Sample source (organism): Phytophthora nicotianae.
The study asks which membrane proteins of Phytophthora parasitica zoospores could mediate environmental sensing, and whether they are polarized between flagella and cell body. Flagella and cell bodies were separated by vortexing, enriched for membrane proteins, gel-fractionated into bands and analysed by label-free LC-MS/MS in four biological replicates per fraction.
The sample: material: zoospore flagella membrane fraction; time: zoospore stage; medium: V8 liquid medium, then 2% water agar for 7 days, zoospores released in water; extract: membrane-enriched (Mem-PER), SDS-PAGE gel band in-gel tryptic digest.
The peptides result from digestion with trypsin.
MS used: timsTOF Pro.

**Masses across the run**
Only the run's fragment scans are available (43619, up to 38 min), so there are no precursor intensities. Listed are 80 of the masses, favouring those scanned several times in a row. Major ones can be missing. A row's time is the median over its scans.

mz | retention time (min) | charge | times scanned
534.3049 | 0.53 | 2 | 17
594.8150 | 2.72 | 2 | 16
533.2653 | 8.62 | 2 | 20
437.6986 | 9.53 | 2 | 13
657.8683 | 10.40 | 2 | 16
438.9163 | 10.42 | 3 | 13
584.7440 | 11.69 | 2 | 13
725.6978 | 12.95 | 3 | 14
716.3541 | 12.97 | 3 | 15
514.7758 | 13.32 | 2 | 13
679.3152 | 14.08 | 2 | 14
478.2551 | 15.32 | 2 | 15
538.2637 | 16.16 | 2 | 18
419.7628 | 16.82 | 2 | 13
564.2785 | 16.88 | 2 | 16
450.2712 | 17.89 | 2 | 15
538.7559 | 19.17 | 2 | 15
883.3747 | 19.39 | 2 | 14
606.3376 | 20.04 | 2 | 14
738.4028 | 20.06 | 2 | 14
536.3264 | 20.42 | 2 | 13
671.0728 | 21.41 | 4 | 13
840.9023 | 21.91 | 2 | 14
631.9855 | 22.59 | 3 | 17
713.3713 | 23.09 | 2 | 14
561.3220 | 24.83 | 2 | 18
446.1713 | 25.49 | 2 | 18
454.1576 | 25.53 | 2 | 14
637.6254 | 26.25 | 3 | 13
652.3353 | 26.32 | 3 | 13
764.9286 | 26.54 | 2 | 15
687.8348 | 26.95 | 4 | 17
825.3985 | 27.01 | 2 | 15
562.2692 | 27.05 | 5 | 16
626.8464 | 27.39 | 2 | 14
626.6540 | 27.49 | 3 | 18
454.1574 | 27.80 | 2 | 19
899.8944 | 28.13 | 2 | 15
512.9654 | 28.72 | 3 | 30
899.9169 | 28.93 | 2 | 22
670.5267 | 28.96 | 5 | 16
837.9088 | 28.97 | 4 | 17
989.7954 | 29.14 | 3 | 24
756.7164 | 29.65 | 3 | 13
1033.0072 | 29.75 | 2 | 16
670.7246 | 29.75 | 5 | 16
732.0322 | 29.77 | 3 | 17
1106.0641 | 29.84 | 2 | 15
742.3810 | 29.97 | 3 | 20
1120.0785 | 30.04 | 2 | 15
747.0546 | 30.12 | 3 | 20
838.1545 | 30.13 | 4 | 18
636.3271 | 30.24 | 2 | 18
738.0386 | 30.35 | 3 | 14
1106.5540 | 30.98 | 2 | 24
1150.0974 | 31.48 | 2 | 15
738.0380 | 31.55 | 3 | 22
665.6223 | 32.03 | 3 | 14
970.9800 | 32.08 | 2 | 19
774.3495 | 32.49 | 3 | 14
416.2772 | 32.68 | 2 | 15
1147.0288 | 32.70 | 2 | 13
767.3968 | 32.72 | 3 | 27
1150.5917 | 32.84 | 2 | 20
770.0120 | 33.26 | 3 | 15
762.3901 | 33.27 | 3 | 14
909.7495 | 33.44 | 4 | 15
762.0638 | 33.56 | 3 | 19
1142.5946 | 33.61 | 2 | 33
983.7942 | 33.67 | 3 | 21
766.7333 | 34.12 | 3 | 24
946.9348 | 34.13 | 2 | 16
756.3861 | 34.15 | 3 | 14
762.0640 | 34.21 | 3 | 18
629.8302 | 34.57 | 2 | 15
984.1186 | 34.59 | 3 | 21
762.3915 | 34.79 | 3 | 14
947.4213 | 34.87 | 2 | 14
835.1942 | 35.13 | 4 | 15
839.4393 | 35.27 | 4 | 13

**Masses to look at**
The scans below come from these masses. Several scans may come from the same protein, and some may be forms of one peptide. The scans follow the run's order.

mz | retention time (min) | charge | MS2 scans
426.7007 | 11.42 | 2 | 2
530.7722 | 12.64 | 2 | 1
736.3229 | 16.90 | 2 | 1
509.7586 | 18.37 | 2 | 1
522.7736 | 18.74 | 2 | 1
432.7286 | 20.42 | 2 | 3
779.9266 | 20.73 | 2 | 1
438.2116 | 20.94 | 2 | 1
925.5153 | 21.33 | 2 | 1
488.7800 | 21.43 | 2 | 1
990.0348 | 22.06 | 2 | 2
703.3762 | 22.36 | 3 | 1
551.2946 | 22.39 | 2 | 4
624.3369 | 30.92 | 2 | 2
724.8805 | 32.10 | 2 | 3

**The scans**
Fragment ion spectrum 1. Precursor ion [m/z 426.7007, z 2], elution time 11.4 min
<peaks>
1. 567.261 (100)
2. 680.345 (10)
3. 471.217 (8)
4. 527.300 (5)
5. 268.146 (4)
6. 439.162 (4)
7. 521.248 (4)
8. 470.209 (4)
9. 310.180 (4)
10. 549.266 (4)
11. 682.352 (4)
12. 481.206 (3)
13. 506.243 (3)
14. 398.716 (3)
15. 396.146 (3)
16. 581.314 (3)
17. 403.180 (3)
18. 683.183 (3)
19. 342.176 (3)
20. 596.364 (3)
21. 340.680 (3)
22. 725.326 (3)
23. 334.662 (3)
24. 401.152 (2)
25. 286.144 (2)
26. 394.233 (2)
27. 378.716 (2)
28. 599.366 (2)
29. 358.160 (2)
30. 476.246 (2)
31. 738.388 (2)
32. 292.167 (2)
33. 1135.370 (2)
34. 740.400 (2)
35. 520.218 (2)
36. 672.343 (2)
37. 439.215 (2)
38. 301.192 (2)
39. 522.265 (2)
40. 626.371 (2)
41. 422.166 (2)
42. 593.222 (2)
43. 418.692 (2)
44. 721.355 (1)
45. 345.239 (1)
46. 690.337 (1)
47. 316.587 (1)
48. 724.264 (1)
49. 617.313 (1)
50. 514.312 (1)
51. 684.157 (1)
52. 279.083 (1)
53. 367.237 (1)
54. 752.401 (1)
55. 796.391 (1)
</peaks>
Top candidate: GDIPC(cam)YK
Estimated confidence: 90%
Protein: Hit protein (AM587_10013258, W2JAT2)
Peak identities:
y4+ 567.261
y5+ 680.345
y3+ 470.209
y2+ 310.180
y5++ 340.680
b3+ 286.144
y2-H2O+ 292.167

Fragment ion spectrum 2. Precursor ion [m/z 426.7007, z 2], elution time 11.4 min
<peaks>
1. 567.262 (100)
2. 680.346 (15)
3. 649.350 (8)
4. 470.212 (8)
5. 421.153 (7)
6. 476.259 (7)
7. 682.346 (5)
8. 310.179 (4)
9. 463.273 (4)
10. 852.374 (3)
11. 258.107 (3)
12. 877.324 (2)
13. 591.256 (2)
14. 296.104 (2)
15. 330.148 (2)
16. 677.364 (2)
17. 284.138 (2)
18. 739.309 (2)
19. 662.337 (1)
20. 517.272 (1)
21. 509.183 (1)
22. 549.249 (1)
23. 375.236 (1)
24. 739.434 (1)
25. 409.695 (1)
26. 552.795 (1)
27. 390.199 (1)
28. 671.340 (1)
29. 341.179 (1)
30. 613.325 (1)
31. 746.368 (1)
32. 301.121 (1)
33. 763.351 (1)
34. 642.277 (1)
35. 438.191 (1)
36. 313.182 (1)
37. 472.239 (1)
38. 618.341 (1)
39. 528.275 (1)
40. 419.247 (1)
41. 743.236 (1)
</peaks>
Same precursor as scan 1 and at about the same time. Recurring here: scan 1's y2+, y3+, y4+ and y5+.
Top candidate: GDIPC(cam)YK
Estimated confidence: 95%
Protein: Hit protein (AM587_10013258, W2JAT2)
Peak identities:
y4+ 567.262
y5+ 680.346
y3+ 470.212
y2+ 310.179
y4++ 284.138

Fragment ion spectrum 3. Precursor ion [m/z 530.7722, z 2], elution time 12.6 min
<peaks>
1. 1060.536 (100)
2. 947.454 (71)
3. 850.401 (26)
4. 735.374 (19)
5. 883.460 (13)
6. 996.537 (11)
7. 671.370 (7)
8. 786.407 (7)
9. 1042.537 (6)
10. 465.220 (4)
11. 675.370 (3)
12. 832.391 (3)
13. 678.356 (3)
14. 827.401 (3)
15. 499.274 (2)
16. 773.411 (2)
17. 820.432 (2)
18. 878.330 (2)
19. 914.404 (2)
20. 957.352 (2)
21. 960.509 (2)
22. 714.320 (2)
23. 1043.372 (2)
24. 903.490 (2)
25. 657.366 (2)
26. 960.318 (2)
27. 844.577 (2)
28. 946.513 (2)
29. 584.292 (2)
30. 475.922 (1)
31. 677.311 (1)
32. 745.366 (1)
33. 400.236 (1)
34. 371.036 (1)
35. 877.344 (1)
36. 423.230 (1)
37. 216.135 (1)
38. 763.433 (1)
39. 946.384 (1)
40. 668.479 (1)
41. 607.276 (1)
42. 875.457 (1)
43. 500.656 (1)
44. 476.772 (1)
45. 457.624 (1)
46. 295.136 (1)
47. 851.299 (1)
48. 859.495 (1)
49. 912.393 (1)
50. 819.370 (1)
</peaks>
Top candidate: LPDGPSM(ox)ISK
Estimated confidence: 99%
Protein: Hit protein (AM587_10013258, W2JAT2)
Peak identities:
parent+ 1060.536
y9+ 947.454
y8+ 850.401
y7+ 735.374
y9-CH4SO+ 883.460
y8-CH4SO+ 786.407
y8-H2O+ 832.391
y6+ 678.356
b8+ 827.401
b7+ 714.320
y2-H2O+ 216.135

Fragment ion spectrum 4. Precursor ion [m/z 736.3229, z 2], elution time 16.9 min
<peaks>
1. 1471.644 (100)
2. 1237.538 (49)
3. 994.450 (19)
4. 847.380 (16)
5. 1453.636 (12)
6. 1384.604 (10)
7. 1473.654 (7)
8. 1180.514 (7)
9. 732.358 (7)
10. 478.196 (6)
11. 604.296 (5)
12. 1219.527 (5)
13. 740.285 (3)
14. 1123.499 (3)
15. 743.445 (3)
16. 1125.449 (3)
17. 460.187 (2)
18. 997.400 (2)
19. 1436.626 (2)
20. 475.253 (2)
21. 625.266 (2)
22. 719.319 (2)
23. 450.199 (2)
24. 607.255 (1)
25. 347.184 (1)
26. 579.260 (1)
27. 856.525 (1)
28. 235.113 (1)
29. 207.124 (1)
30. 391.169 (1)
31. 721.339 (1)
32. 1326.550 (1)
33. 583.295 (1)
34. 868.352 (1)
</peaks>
Top candidate: SFGGEFDQEQAEK
Estimated confidence: 99%
Protein: 60S acidic ribosomal protein P2 (AM587_10005082, A0A0W8BUF5)
Peak identities:
parent+ 1471.644
y11+ 1237.538
y8+ 994.450
y7+ 847.380
y12+ 1384.604
y10+ 1180.514
y6+ 732.358
b5+ 478.196
y5+ 604.296
y11-H2O+ 1219.527
b7+ 740.285
y9+ 1123.499
b10+ 1125.449
b5-H2O+ 460.187
b9+ 997.400
y4+ 475.253
b6+ 625.266
a5+ 450.199
b6-H2O+ 607.255
b8+ 868.352

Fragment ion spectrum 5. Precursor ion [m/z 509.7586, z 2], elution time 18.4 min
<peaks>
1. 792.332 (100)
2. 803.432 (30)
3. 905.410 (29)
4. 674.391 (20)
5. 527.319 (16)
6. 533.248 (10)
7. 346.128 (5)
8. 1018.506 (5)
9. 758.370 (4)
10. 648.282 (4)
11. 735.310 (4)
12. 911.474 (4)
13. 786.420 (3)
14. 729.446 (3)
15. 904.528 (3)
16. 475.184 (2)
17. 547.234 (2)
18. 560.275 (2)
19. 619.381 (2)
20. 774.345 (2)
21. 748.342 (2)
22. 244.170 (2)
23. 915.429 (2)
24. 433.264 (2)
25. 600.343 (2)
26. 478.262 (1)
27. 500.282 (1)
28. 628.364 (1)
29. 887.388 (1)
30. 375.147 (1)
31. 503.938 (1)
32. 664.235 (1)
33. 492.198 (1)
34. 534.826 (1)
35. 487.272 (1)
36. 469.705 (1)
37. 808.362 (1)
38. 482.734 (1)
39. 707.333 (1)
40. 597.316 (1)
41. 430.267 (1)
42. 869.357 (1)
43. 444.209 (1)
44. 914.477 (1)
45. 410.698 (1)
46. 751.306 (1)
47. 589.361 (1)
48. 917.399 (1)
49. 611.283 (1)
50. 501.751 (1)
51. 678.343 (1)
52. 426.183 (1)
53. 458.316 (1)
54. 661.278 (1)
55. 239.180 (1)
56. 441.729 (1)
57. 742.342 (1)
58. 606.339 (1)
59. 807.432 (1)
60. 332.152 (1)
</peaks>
Top candidate: IIGSDWGDR
Estimated confidence: 75%
Protein: Uncharacterized protein (L914_09753, W2N9B4), if the peptide is right
Peak identities:
y7+ 792.332
y8+ 905.410
y4+ 533.248
parent+ 1018.506
y5+ 648.282
y6+ 735.310
y8-H2O+ 887.388
y8-H2O++ 444.209

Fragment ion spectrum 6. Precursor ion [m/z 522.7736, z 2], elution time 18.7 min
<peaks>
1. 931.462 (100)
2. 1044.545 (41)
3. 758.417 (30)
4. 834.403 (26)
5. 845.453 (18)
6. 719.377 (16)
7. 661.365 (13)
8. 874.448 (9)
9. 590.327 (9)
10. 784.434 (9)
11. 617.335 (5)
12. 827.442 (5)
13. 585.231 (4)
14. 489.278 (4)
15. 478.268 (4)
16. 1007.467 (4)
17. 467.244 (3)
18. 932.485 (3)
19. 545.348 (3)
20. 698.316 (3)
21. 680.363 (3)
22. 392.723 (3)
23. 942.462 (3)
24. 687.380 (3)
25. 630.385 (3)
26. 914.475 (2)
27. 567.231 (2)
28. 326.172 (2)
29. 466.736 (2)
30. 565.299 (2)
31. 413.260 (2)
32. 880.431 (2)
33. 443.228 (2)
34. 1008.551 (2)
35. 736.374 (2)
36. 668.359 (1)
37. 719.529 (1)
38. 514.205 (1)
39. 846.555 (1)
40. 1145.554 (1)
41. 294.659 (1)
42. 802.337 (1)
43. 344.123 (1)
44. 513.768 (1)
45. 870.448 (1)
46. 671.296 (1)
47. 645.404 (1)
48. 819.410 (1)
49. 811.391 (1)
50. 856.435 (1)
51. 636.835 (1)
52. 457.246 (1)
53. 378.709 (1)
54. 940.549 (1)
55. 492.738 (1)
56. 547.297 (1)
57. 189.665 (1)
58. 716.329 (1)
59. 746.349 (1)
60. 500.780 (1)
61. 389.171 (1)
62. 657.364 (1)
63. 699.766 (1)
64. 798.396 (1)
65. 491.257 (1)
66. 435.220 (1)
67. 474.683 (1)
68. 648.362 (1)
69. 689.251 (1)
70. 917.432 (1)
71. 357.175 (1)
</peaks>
Relative to scan 3, the neutral mass is about 16.00 Da lighter. Moved by the same mass: scan 3's b7+ to 698.316, b8+ to 811.391, y7+ to 719.377, y8+ to 834.403, y9+ to 931.462.
Top candidate: LPDGPSMISK
Estimated confidence: 99%
Protein: Hit protein (AM587_10013258, W2JAT2)
Peak identities:
y9+ 931.462
parent+ 1044.545
y8+ 834.403
y7+ 719.377
internal PDGPSM 585.231
y4+ 478.268
b7+ 698.316
b3+ 326.172
y5+ 565.299
b9-H2O+ 880.431
parent-H2O++ 513.768
b8+ 811.391
y5-H2O+ 547.297
Likely co-fragmented peptide: LSSPATLNSR/2 at m/z 523.29, with y4+ 489.278, y5+ 590.327, y6+ 661.365, y7+ 758.417, y9+ 932.485

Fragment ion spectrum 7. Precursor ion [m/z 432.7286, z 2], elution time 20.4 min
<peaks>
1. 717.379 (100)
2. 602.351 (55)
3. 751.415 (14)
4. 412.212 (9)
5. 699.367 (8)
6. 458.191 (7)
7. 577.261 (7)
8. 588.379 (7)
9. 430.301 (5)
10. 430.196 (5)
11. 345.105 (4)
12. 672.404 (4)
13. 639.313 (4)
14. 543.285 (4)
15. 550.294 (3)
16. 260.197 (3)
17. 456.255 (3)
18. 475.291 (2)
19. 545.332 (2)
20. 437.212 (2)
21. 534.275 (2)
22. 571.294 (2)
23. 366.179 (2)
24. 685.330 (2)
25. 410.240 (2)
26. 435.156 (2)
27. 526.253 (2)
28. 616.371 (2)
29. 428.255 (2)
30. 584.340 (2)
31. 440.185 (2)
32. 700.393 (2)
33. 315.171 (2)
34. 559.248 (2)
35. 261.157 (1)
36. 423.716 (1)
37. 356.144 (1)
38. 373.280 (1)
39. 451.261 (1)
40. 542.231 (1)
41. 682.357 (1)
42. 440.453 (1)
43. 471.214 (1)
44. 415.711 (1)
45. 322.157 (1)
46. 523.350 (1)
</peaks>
Top candidate: FDGDGLIK
Estimated confidence: 99%
Protein: Hit protein (AM587_10013258, W2JAT2)
Peak identities:
y7+ 717.379
y6+ 602.351
y7-H2O+ 699.367
y4+ 430.301
internal DGDG 345.105
y2+ 260.197
y5+ 545.332
b4+ 435.156
y6-H2O+ 584.340
parent-H2O++ 423.716
y3+ 373.280

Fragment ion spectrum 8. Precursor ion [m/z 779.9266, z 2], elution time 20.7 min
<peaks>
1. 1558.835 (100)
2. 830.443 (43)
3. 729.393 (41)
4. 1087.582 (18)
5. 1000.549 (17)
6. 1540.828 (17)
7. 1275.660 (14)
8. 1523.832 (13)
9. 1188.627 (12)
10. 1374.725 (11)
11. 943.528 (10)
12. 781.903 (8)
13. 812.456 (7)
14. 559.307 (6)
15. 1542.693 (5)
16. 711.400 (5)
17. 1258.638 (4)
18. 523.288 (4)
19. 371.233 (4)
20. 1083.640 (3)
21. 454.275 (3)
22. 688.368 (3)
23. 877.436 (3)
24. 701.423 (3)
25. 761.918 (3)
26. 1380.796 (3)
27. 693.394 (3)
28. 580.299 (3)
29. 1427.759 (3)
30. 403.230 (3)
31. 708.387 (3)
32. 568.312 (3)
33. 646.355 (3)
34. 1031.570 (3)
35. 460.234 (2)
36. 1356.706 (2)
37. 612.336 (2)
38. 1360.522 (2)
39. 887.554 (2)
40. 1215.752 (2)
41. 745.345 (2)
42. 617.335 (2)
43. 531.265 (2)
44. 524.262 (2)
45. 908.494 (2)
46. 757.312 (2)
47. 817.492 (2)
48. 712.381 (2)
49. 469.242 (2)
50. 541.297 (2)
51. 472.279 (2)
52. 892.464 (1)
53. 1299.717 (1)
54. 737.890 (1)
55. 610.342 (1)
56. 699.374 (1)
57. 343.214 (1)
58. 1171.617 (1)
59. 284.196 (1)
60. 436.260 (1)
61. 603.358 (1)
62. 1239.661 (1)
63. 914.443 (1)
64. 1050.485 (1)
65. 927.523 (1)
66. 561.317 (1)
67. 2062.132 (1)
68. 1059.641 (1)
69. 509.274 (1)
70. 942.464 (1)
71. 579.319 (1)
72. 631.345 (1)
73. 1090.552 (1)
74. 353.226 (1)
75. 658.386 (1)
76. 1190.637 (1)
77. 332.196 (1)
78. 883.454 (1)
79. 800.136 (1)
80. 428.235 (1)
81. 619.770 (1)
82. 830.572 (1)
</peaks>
Top candidate: LAVSTSGLTPTQAANK
Estimated confidence: 99%
Protein: Serine protease (AM588_10002031, A0A0W8CYC0)
Peak identities:
y8+ 830.443
y7+ 729.393
y11+ 1087.582
y10+ 1000.549
y13+ 1275.660
y12+ 1188.627
y14+ 1374.725
y9+ 943.528
b9-H2O+ 812.456
b6+ 559.307
b8-H2O+ 711.400
y13-NH3+ 1258.638
b4+ 371.233
b5-H2O+ 454.275
y15-H2O+ 1427.759
y4+ 403.230
y14-H2O+ 1356.706
internal PTQAA 469.242
b6-H2O+ 541.297
b5+ 472.279
y12-NH3+ 1171.617
b3+ 284.196
b10+ 927.523
b4-H2O+ 353.226
y3+ 332.196

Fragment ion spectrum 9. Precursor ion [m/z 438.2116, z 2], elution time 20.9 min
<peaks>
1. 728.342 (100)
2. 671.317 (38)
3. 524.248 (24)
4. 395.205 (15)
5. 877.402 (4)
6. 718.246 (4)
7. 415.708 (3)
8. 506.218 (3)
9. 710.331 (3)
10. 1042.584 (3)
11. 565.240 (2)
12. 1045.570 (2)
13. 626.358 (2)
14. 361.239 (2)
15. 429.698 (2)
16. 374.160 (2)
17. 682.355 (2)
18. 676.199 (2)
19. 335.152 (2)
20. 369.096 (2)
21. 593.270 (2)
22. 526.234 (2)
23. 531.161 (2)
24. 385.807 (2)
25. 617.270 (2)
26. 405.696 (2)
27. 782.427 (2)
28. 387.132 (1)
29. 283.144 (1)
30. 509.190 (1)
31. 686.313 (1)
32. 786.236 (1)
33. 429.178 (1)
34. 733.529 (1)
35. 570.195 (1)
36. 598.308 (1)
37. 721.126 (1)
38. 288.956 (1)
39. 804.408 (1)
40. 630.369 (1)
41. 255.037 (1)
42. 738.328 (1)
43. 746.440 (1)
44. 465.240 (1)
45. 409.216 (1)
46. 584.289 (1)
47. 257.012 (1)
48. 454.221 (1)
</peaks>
Top candidate: FGFEGYR
Estimated confidence: 90%
Protein: Glutamate decarboxylase (AM587_10012440, W2FUU6)
Peak identities:
y6+ 728.342
y5+ 671.317
y4+ 524.248
y3+ 395.205
y6-H2O+ 710.331
parent-NH3++ 429.698

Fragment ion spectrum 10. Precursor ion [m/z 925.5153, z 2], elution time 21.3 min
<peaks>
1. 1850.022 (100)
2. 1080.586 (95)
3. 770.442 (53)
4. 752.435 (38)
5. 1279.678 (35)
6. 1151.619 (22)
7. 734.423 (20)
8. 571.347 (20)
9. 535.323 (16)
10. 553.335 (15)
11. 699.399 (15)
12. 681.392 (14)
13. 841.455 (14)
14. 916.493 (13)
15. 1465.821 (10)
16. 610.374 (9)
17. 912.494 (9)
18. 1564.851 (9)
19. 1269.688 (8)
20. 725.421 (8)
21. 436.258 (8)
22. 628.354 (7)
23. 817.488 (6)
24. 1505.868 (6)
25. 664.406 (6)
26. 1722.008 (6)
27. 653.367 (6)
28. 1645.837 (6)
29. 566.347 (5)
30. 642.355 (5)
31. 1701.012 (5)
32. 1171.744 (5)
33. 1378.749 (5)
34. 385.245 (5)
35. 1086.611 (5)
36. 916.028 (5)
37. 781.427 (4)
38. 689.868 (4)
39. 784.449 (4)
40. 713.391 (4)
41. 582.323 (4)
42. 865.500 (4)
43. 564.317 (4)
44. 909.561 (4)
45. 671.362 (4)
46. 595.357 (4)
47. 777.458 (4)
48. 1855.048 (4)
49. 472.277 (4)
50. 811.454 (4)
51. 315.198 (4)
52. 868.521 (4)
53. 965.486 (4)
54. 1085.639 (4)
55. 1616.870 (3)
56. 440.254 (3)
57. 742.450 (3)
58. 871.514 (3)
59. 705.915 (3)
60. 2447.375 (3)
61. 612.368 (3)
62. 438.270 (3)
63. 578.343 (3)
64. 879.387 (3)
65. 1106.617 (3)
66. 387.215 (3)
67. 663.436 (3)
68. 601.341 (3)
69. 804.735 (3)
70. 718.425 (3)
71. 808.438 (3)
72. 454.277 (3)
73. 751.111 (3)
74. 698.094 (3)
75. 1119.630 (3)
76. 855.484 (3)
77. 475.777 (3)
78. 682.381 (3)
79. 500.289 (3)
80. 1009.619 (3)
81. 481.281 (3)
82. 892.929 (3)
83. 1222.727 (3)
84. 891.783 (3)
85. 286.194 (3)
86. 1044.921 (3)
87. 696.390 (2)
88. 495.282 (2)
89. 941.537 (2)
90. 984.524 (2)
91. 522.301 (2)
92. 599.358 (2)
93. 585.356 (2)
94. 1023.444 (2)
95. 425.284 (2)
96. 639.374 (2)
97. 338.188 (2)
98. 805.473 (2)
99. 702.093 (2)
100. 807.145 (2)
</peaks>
Top candidate: LATVSVGAAPAAGAAAGGAAPAK
Estimated confidence: 99%
Protein: 60S acidic ribosomal protein P2 (AM587_10005082, A0A0W8BUF5)
Peak identities:
parent+ 1850.022
y14+ 1080.586
b9+ 770.442
b9-H2O+ 752.435
b16+ 1279.678
y15+ 1151.619
b6+ 571.347
b6-H2O+ 553.335
b8+ 699.399
b8-H2O+ 681.392
y11+ 841.455
parent-H2O++ 916.493
y12+ 912.494
y20+ 1564.851
b7+ 628.354
y8+ 642.355
y18+ 1378.749
b4+ 385.245
y18++ 689.868
y9+ 713.391
b5+ 472.277
y3+ 315.198
y5-NH3+ 440.254
a9+ 742.450
b14-H2O+ 1119.630

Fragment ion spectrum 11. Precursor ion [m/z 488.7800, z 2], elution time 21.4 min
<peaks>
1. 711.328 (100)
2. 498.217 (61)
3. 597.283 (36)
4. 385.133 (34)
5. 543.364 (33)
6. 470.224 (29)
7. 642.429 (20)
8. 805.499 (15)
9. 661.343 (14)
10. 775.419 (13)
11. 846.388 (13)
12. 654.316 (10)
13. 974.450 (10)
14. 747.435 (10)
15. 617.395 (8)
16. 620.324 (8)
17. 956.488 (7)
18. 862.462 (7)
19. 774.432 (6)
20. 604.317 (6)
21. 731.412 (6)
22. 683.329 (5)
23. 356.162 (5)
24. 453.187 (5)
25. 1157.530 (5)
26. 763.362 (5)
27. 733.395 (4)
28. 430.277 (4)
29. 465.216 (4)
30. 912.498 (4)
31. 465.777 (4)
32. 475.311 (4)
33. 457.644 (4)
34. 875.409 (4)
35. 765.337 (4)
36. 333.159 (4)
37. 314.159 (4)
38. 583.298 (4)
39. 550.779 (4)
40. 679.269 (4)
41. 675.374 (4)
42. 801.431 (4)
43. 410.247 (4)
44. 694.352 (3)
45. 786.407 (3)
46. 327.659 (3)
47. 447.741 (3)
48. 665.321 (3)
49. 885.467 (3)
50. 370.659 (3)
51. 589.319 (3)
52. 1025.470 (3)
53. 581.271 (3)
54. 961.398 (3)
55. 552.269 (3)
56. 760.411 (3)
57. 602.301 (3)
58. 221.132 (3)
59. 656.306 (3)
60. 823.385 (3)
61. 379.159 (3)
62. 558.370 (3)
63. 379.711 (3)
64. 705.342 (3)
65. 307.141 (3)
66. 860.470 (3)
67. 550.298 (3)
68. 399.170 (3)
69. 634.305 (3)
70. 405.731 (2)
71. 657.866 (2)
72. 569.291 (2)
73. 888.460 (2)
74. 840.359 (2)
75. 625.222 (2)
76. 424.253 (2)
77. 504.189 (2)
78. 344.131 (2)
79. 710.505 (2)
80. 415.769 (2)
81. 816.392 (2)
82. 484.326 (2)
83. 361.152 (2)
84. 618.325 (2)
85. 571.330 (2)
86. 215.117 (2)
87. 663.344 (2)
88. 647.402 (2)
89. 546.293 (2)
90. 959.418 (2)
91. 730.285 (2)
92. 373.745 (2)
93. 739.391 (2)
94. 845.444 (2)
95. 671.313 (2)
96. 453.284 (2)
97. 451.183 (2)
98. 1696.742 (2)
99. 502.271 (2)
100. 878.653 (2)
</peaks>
Top candidate: GNYVLVVGR
Estimated confidence: 90%
Protein: Serine protease (AM588_10002031, A0A0W8CYC0)
Peak identities:
y5+ 543.364
y6+ 642.429
y7+ 805.499
y4+ 430.277
a3+ 307.141
y2-NH3+ 215.117

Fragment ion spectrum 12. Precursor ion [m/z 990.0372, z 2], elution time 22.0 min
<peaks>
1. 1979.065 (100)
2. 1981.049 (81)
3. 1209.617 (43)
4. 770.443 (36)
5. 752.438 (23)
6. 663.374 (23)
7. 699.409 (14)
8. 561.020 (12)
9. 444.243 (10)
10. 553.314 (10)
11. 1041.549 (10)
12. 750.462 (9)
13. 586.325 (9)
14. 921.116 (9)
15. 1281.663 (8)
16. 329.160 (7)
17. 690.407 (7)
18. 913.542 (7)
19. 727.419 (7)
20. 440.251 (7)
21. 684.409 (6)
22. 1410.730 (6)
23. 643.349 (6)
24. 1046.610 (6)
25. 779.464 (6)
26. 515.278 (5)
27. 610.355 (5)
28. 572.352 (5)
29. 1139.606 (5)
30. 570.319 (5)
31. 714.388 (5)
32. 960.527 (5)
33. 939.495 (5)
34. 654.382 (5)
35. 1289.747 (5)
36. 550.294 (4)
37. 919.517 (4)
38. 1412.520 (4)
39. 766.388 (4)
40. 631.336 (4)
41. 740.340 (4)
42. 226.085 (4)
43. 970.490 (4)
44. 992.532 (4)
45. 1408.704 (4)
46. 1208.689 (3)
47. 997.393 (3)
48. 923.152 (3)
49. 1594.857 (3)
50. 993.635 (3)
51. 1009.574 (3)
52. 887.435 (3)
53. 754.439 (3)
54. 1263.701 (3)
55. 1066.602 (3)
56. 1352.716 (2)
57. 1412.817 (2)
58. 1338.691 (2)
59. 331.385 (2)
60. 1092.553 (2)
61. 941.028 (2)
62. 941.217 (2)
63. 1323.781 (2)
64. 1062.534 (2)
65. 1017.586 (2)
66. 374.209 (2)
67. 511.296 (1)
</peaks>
Relative to scan 10, this peptide measures about 129.04 Da heavier. The peaks in common include that scan's b8+ and b9+. Moved by the same mass: that scan's y3+ to 444.243 (y4+ here), y11+ to 970.490 (y12+ here), y12+ to 1041.549 (y13+ here), y14+ to 1209.617 (y15+ here).
Top candidate: LATVSVGAAPAAGAAAGGAAPAKE
Estimated confidence: 90%
Protein: 60S acidic ribosomal protein P2 (AM587_10005082, A0A0W8BUF5)
Peak identities:
parent+ 1979.065
y15+ 1209.617
b9+ 770.443
b9-H2O+ 752.438
b8+ 699.409
y4+ 444.243
y13+ 1041.549
y6+ 586.325
y7+ 643.349
y5+ 515.278
b7-H2O+ 610.355
y12+ 970.490
y18+ 1408.704
b12+ 1009.574
b13+ 1066.602

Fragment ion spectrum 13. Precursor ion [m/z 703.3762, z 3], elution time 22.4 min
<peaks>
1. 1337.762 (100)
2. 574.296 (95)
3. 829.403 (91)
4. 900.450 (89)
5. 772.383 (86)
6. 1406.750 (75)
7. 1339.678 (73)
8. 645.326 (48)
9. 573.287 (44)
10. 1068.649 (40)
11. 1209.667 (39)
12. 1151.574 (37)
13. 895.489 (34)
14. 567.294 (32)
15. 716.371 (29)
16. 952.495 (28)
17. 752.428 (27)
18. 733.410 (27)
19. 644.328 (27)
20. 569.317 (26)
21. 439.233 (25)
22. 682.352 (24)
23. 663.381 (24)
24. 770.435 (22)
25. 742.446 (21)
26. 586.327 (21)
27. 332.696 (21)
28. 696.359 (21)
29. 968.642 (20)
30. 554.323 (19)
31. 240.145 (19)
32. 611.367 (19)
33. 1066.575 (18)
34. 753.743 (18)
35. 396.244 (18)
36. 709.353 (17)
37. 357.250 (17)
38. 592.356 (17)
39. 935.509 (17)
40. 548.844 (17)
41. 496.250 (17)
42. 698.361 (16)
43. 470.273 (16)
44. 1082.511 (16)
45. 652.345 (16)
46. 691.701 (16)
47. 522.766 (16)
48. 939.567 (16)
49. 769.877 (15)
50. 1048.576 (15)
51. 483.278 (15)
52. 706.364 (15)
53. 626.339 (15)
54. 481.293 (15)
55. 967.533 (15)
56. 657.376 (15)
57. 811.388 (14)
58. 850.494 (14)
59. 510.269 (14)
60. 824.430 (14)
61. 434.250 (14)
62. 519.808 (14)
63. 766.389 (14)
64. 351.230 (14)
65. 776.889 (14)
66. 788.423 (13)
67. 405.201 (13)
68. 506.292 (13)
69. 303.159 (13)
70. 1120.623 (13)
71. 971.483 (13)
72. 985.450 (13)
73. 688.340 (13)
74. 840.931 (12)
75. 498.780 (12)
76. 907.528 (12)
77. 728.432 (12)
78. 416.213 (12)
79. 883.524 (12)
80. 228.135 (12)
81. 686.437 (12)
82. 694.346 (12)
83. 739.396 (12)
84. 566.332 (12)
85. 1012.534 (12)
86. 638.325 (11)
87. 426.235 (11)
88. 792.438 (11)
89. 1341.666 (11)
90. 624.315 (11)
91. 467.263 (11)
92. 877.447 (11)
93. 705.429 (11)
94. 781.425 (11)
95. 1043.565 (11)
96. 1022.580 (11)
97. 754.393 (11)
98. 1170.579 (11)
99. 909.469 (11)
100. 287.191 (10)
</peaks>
Relative to scan 12, this peptide measures about 129.05 Da heavier. The peaks in common include scan 12's b9+. Shifted by that mass: scan 12's y4+ to 573.287 (y5+ here), y5+ to 644.328 (y6+ here), y7+ to 772.383 (y8+ here), y13+ to 1170.579 (y14+ here).
Top candidate: LATVSVGAAPAAGAAAGGAAPAKEE
Estimated confidence: 90%
Protein: 60S acidic ribosomal protein P2 (AM587_10005082, A0A0W8BUF5)
Peak identities:
y9+ 829.403
y10+ 900.450
y8+ 772.383
y5+ 573.287
b9-H2O+ 752.428
y6+ 644.328
internal PAAGAA 439.233
b9+ 770.435
a9+ 742.446
y17-H2O++ 696.359
b13+ 1066.575
y13-NH3+ 1082.511
b13-H2O+ 1048.576
y9-H2O+ 811.388
y3+ 405.201
y11+ 971.483
internal VGA 228.135
internal PAKE 426.235
y14+ 1170.579

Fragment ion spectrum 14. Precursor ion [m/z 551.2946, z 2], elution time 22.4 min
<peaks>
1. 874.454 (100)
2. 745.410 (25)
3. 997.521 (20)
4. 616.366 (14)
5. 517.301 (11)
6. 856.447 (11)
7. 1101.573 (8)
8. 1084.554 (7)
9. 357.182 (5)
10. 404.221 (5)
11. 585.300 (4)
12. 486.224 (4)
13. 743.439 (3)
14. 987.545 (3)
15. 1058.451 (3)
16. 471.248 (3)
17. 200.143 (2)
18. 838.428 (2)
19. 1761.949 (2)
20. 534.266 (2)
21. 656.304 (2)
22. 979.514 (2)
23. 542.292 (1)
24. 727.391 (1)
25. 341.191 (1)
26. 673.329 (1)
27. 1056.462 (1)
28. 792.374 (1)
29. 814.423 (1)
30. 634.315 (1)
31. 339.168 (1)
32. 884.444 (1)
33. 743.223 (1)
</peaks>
Top candidate: NIEEVIEAGK
Estimated confidence: 99%
Protein: 60S acidic ribosomal protein P2 (AM587_10005082, A0A0W8BUF5)
Peak identities:
y8+ 874.454
y7+ 745.410
y6+ 616.366
y5+ 517.301
y8-H2O+ 856.447
b3+ 357.182
y4+ 404.221
b5+ 585.300
b4+ 486.224
y9+ 987.545
internal IEEV 471.248
a2+ 200.143
parent-H2O++ 542.292
y7-H2O+ 727.391
b3-H2O+ 339.168

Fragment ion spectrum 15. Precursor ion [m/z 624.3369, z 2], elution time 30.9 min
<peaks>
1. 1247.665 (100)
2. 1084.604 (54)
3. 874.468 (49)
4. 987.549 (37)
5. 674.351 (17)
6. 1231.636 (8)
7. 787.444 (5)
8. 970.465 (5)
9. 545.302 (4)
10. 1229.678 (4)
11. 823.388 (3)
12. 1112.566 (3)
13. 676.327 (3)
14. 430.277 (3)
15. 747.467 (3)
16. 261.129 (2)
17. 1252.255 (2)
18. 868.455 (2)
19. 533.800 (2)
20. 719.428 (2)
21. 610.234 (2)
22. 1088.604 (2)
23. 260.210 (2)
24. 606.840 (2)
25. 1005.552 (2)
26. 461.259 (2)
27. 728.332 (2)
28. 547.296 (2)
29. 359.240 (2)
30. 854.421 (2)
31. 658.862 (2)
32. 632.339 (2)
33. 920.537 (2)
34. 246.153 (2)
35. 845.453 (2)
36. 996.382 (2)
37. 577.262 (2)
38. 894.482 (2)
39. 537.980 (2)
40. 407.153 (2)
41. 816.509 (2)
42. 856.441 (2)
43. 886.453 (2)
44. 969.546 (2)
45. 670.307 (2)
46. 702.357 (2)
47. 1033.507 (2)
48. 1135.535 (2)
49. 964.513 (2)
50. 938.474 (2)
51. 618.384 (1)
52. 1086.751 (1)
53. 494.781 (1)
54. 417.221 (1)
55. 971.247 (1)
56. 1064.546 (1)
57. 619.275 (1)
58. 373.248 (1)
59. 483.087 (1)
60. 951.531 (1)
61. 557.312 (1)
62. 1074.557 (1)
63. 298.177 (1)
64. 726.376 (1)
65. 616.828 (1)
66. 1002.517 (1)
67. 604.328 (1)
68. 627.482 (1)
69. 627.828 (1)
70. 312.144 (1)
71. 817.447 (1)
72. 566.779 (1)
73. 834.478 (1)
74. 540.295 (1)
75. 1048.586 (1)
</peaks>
Top candidate: YPLSLEDAIAR
Estimated confidence: 99%
Protein: Serine protease (AM588_10002031, A0A0W8CYC0)
Peak identities:
parent+ 1247.665
y10+ 1084.604
y8+ 874.468
y9+ 987.549
y6+ 674.351
y7+ 787.444
y5+ 545.302
y4+ 430.277
y10-H2O++ 533.800
y3+ 359.240
y2+ 246.153
y8-H2O+ 856.441
y9-H2O+ 969.546
internal PLS 298.177
b9+ 1002.517

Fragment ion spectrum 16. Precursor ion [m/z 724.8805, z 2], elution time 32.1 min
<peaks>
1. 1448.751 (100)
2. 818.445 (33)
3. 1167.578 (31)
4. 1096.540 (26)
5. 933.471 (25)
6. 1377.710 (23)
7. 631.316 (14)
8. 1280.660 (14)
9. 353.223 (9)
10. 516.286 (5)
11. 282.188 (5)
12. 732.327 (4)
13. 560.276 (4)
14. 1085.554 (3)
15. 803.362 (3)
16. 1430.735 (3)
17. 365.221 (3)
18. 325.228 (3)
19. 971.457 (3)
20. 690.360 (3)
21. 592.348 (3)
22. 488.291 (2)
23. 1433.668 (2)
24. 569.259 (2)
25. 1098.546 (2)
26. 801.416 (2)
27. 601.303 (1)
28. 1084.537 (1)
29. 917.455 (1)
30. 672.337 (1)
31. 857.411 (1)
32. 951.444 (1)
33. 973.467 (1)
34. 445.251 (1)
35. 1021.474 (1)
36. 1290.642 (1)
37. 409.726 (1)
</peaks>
Top candidate: APIAYDPENIFAK
Estimated confidence: 99%
Protein: Hit protein (AM587_10013258, W2JAT2)
Peak identities:
parent+ 1448.751
y7+ 818.445
y10+ 1167.578
y9+ 1096.540
y8+ 933.471
y12+ 1377.710
b6+ 631.316
y11+ 1280.660
b4+ 353.223
b5+ 516.286
b3+ 282.188
internal PIAYD 560.276
y3+ 365.221
a4+ 325.228
b9+ 971.457
y5+ 592.348
a5+ 488.291
y7-NH3+ 801.416
internal PENIF 601.303
b10+ 1084.537
internal PENIFA 672.337
b8+ 857.411
internal PIAY 445.251
y7++ 409.726

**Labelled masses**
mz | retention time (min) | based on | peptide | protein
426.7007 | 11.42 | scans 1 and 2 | GDIPC(cam)YK | Hit protein (W2JAT2)
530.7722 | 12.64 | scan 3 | LPDGPSM(ox)ISK | Hit protein (W2JAT2)
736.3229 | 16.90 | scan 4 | SFGGEFDQEQAEK | 60S acidic ribosomal protein P2 (A0A0W8BUF5)
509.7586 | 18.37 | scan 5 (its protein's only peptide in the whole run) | IIGSDWGDR (uncertain) | Uncharacterized protein (W2N9B4), if the peptide is right (rests on one peptide)
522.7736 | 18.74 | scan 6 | LPDGPSMISK | Hit protein (W2JAT2)
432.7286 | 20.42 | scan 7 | FDGDGLIK | Hit protein (W2JAT2)
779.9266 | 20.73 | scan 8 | LAVSTSGLTPTQAANK | Serine protease (A0A0W8CYC0)
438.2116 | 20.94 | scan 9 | FGFEGYR | Glutamate decarboxylase (W2FUU6)
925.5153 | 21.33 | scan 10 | LATVSVGAAPAAGAAAGGAAPAK | 60S acidic ribosomal protein P2 (A0A0W8BUF5)
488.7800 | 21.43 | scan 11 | GNYVLVVGR | Serine protease (A0A0W8CYC0)
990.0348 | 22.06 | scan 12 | LATVSVGAAPAAGAAAGGAAPAKE | 60S acidic ribosomal protein P2 (A0A0W8BUF5)
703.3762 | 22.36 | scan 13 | LATVSVGAAPAAGAAAGGAAPAKEE | 60S acidic ribosomal protein P2 (A0A0W8BUF5)
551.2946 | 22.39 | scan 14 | NIEEVIEAGK | 60S acidic ribosomal protein P2 (A0A0W8BUF5)
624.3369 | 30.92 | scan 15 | YPLSLEDAIAR | Serine protease (A0A0W8CYC0)
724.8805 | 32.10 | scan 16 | APIAYDPENIFAK | Hit protein (W2JAT2)

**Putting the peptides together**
- Scans 1, 2, 3, 6, 7 and 16: 4 peptides of Hit protein (AM587_10013258, W2JAT2). These scans cover residues 2-14, 18-24 and 113-130 of its 144 residues.
- Scans 4, 10, 12, 13 and 14: 5 peptides of 60S acidic ribosomal protein P2 (AM587_10005082, A0A0W8BUF5). These scans cover residues 117-129, 138-147 and 150-174 of its 199 residues.
- Scans 8, 11 and 15: 3 peptides of Serine protease (AM588_10002031, A0A0W8CYC0). These scans cover residues 547-562 and 737-756 of its 813 residues.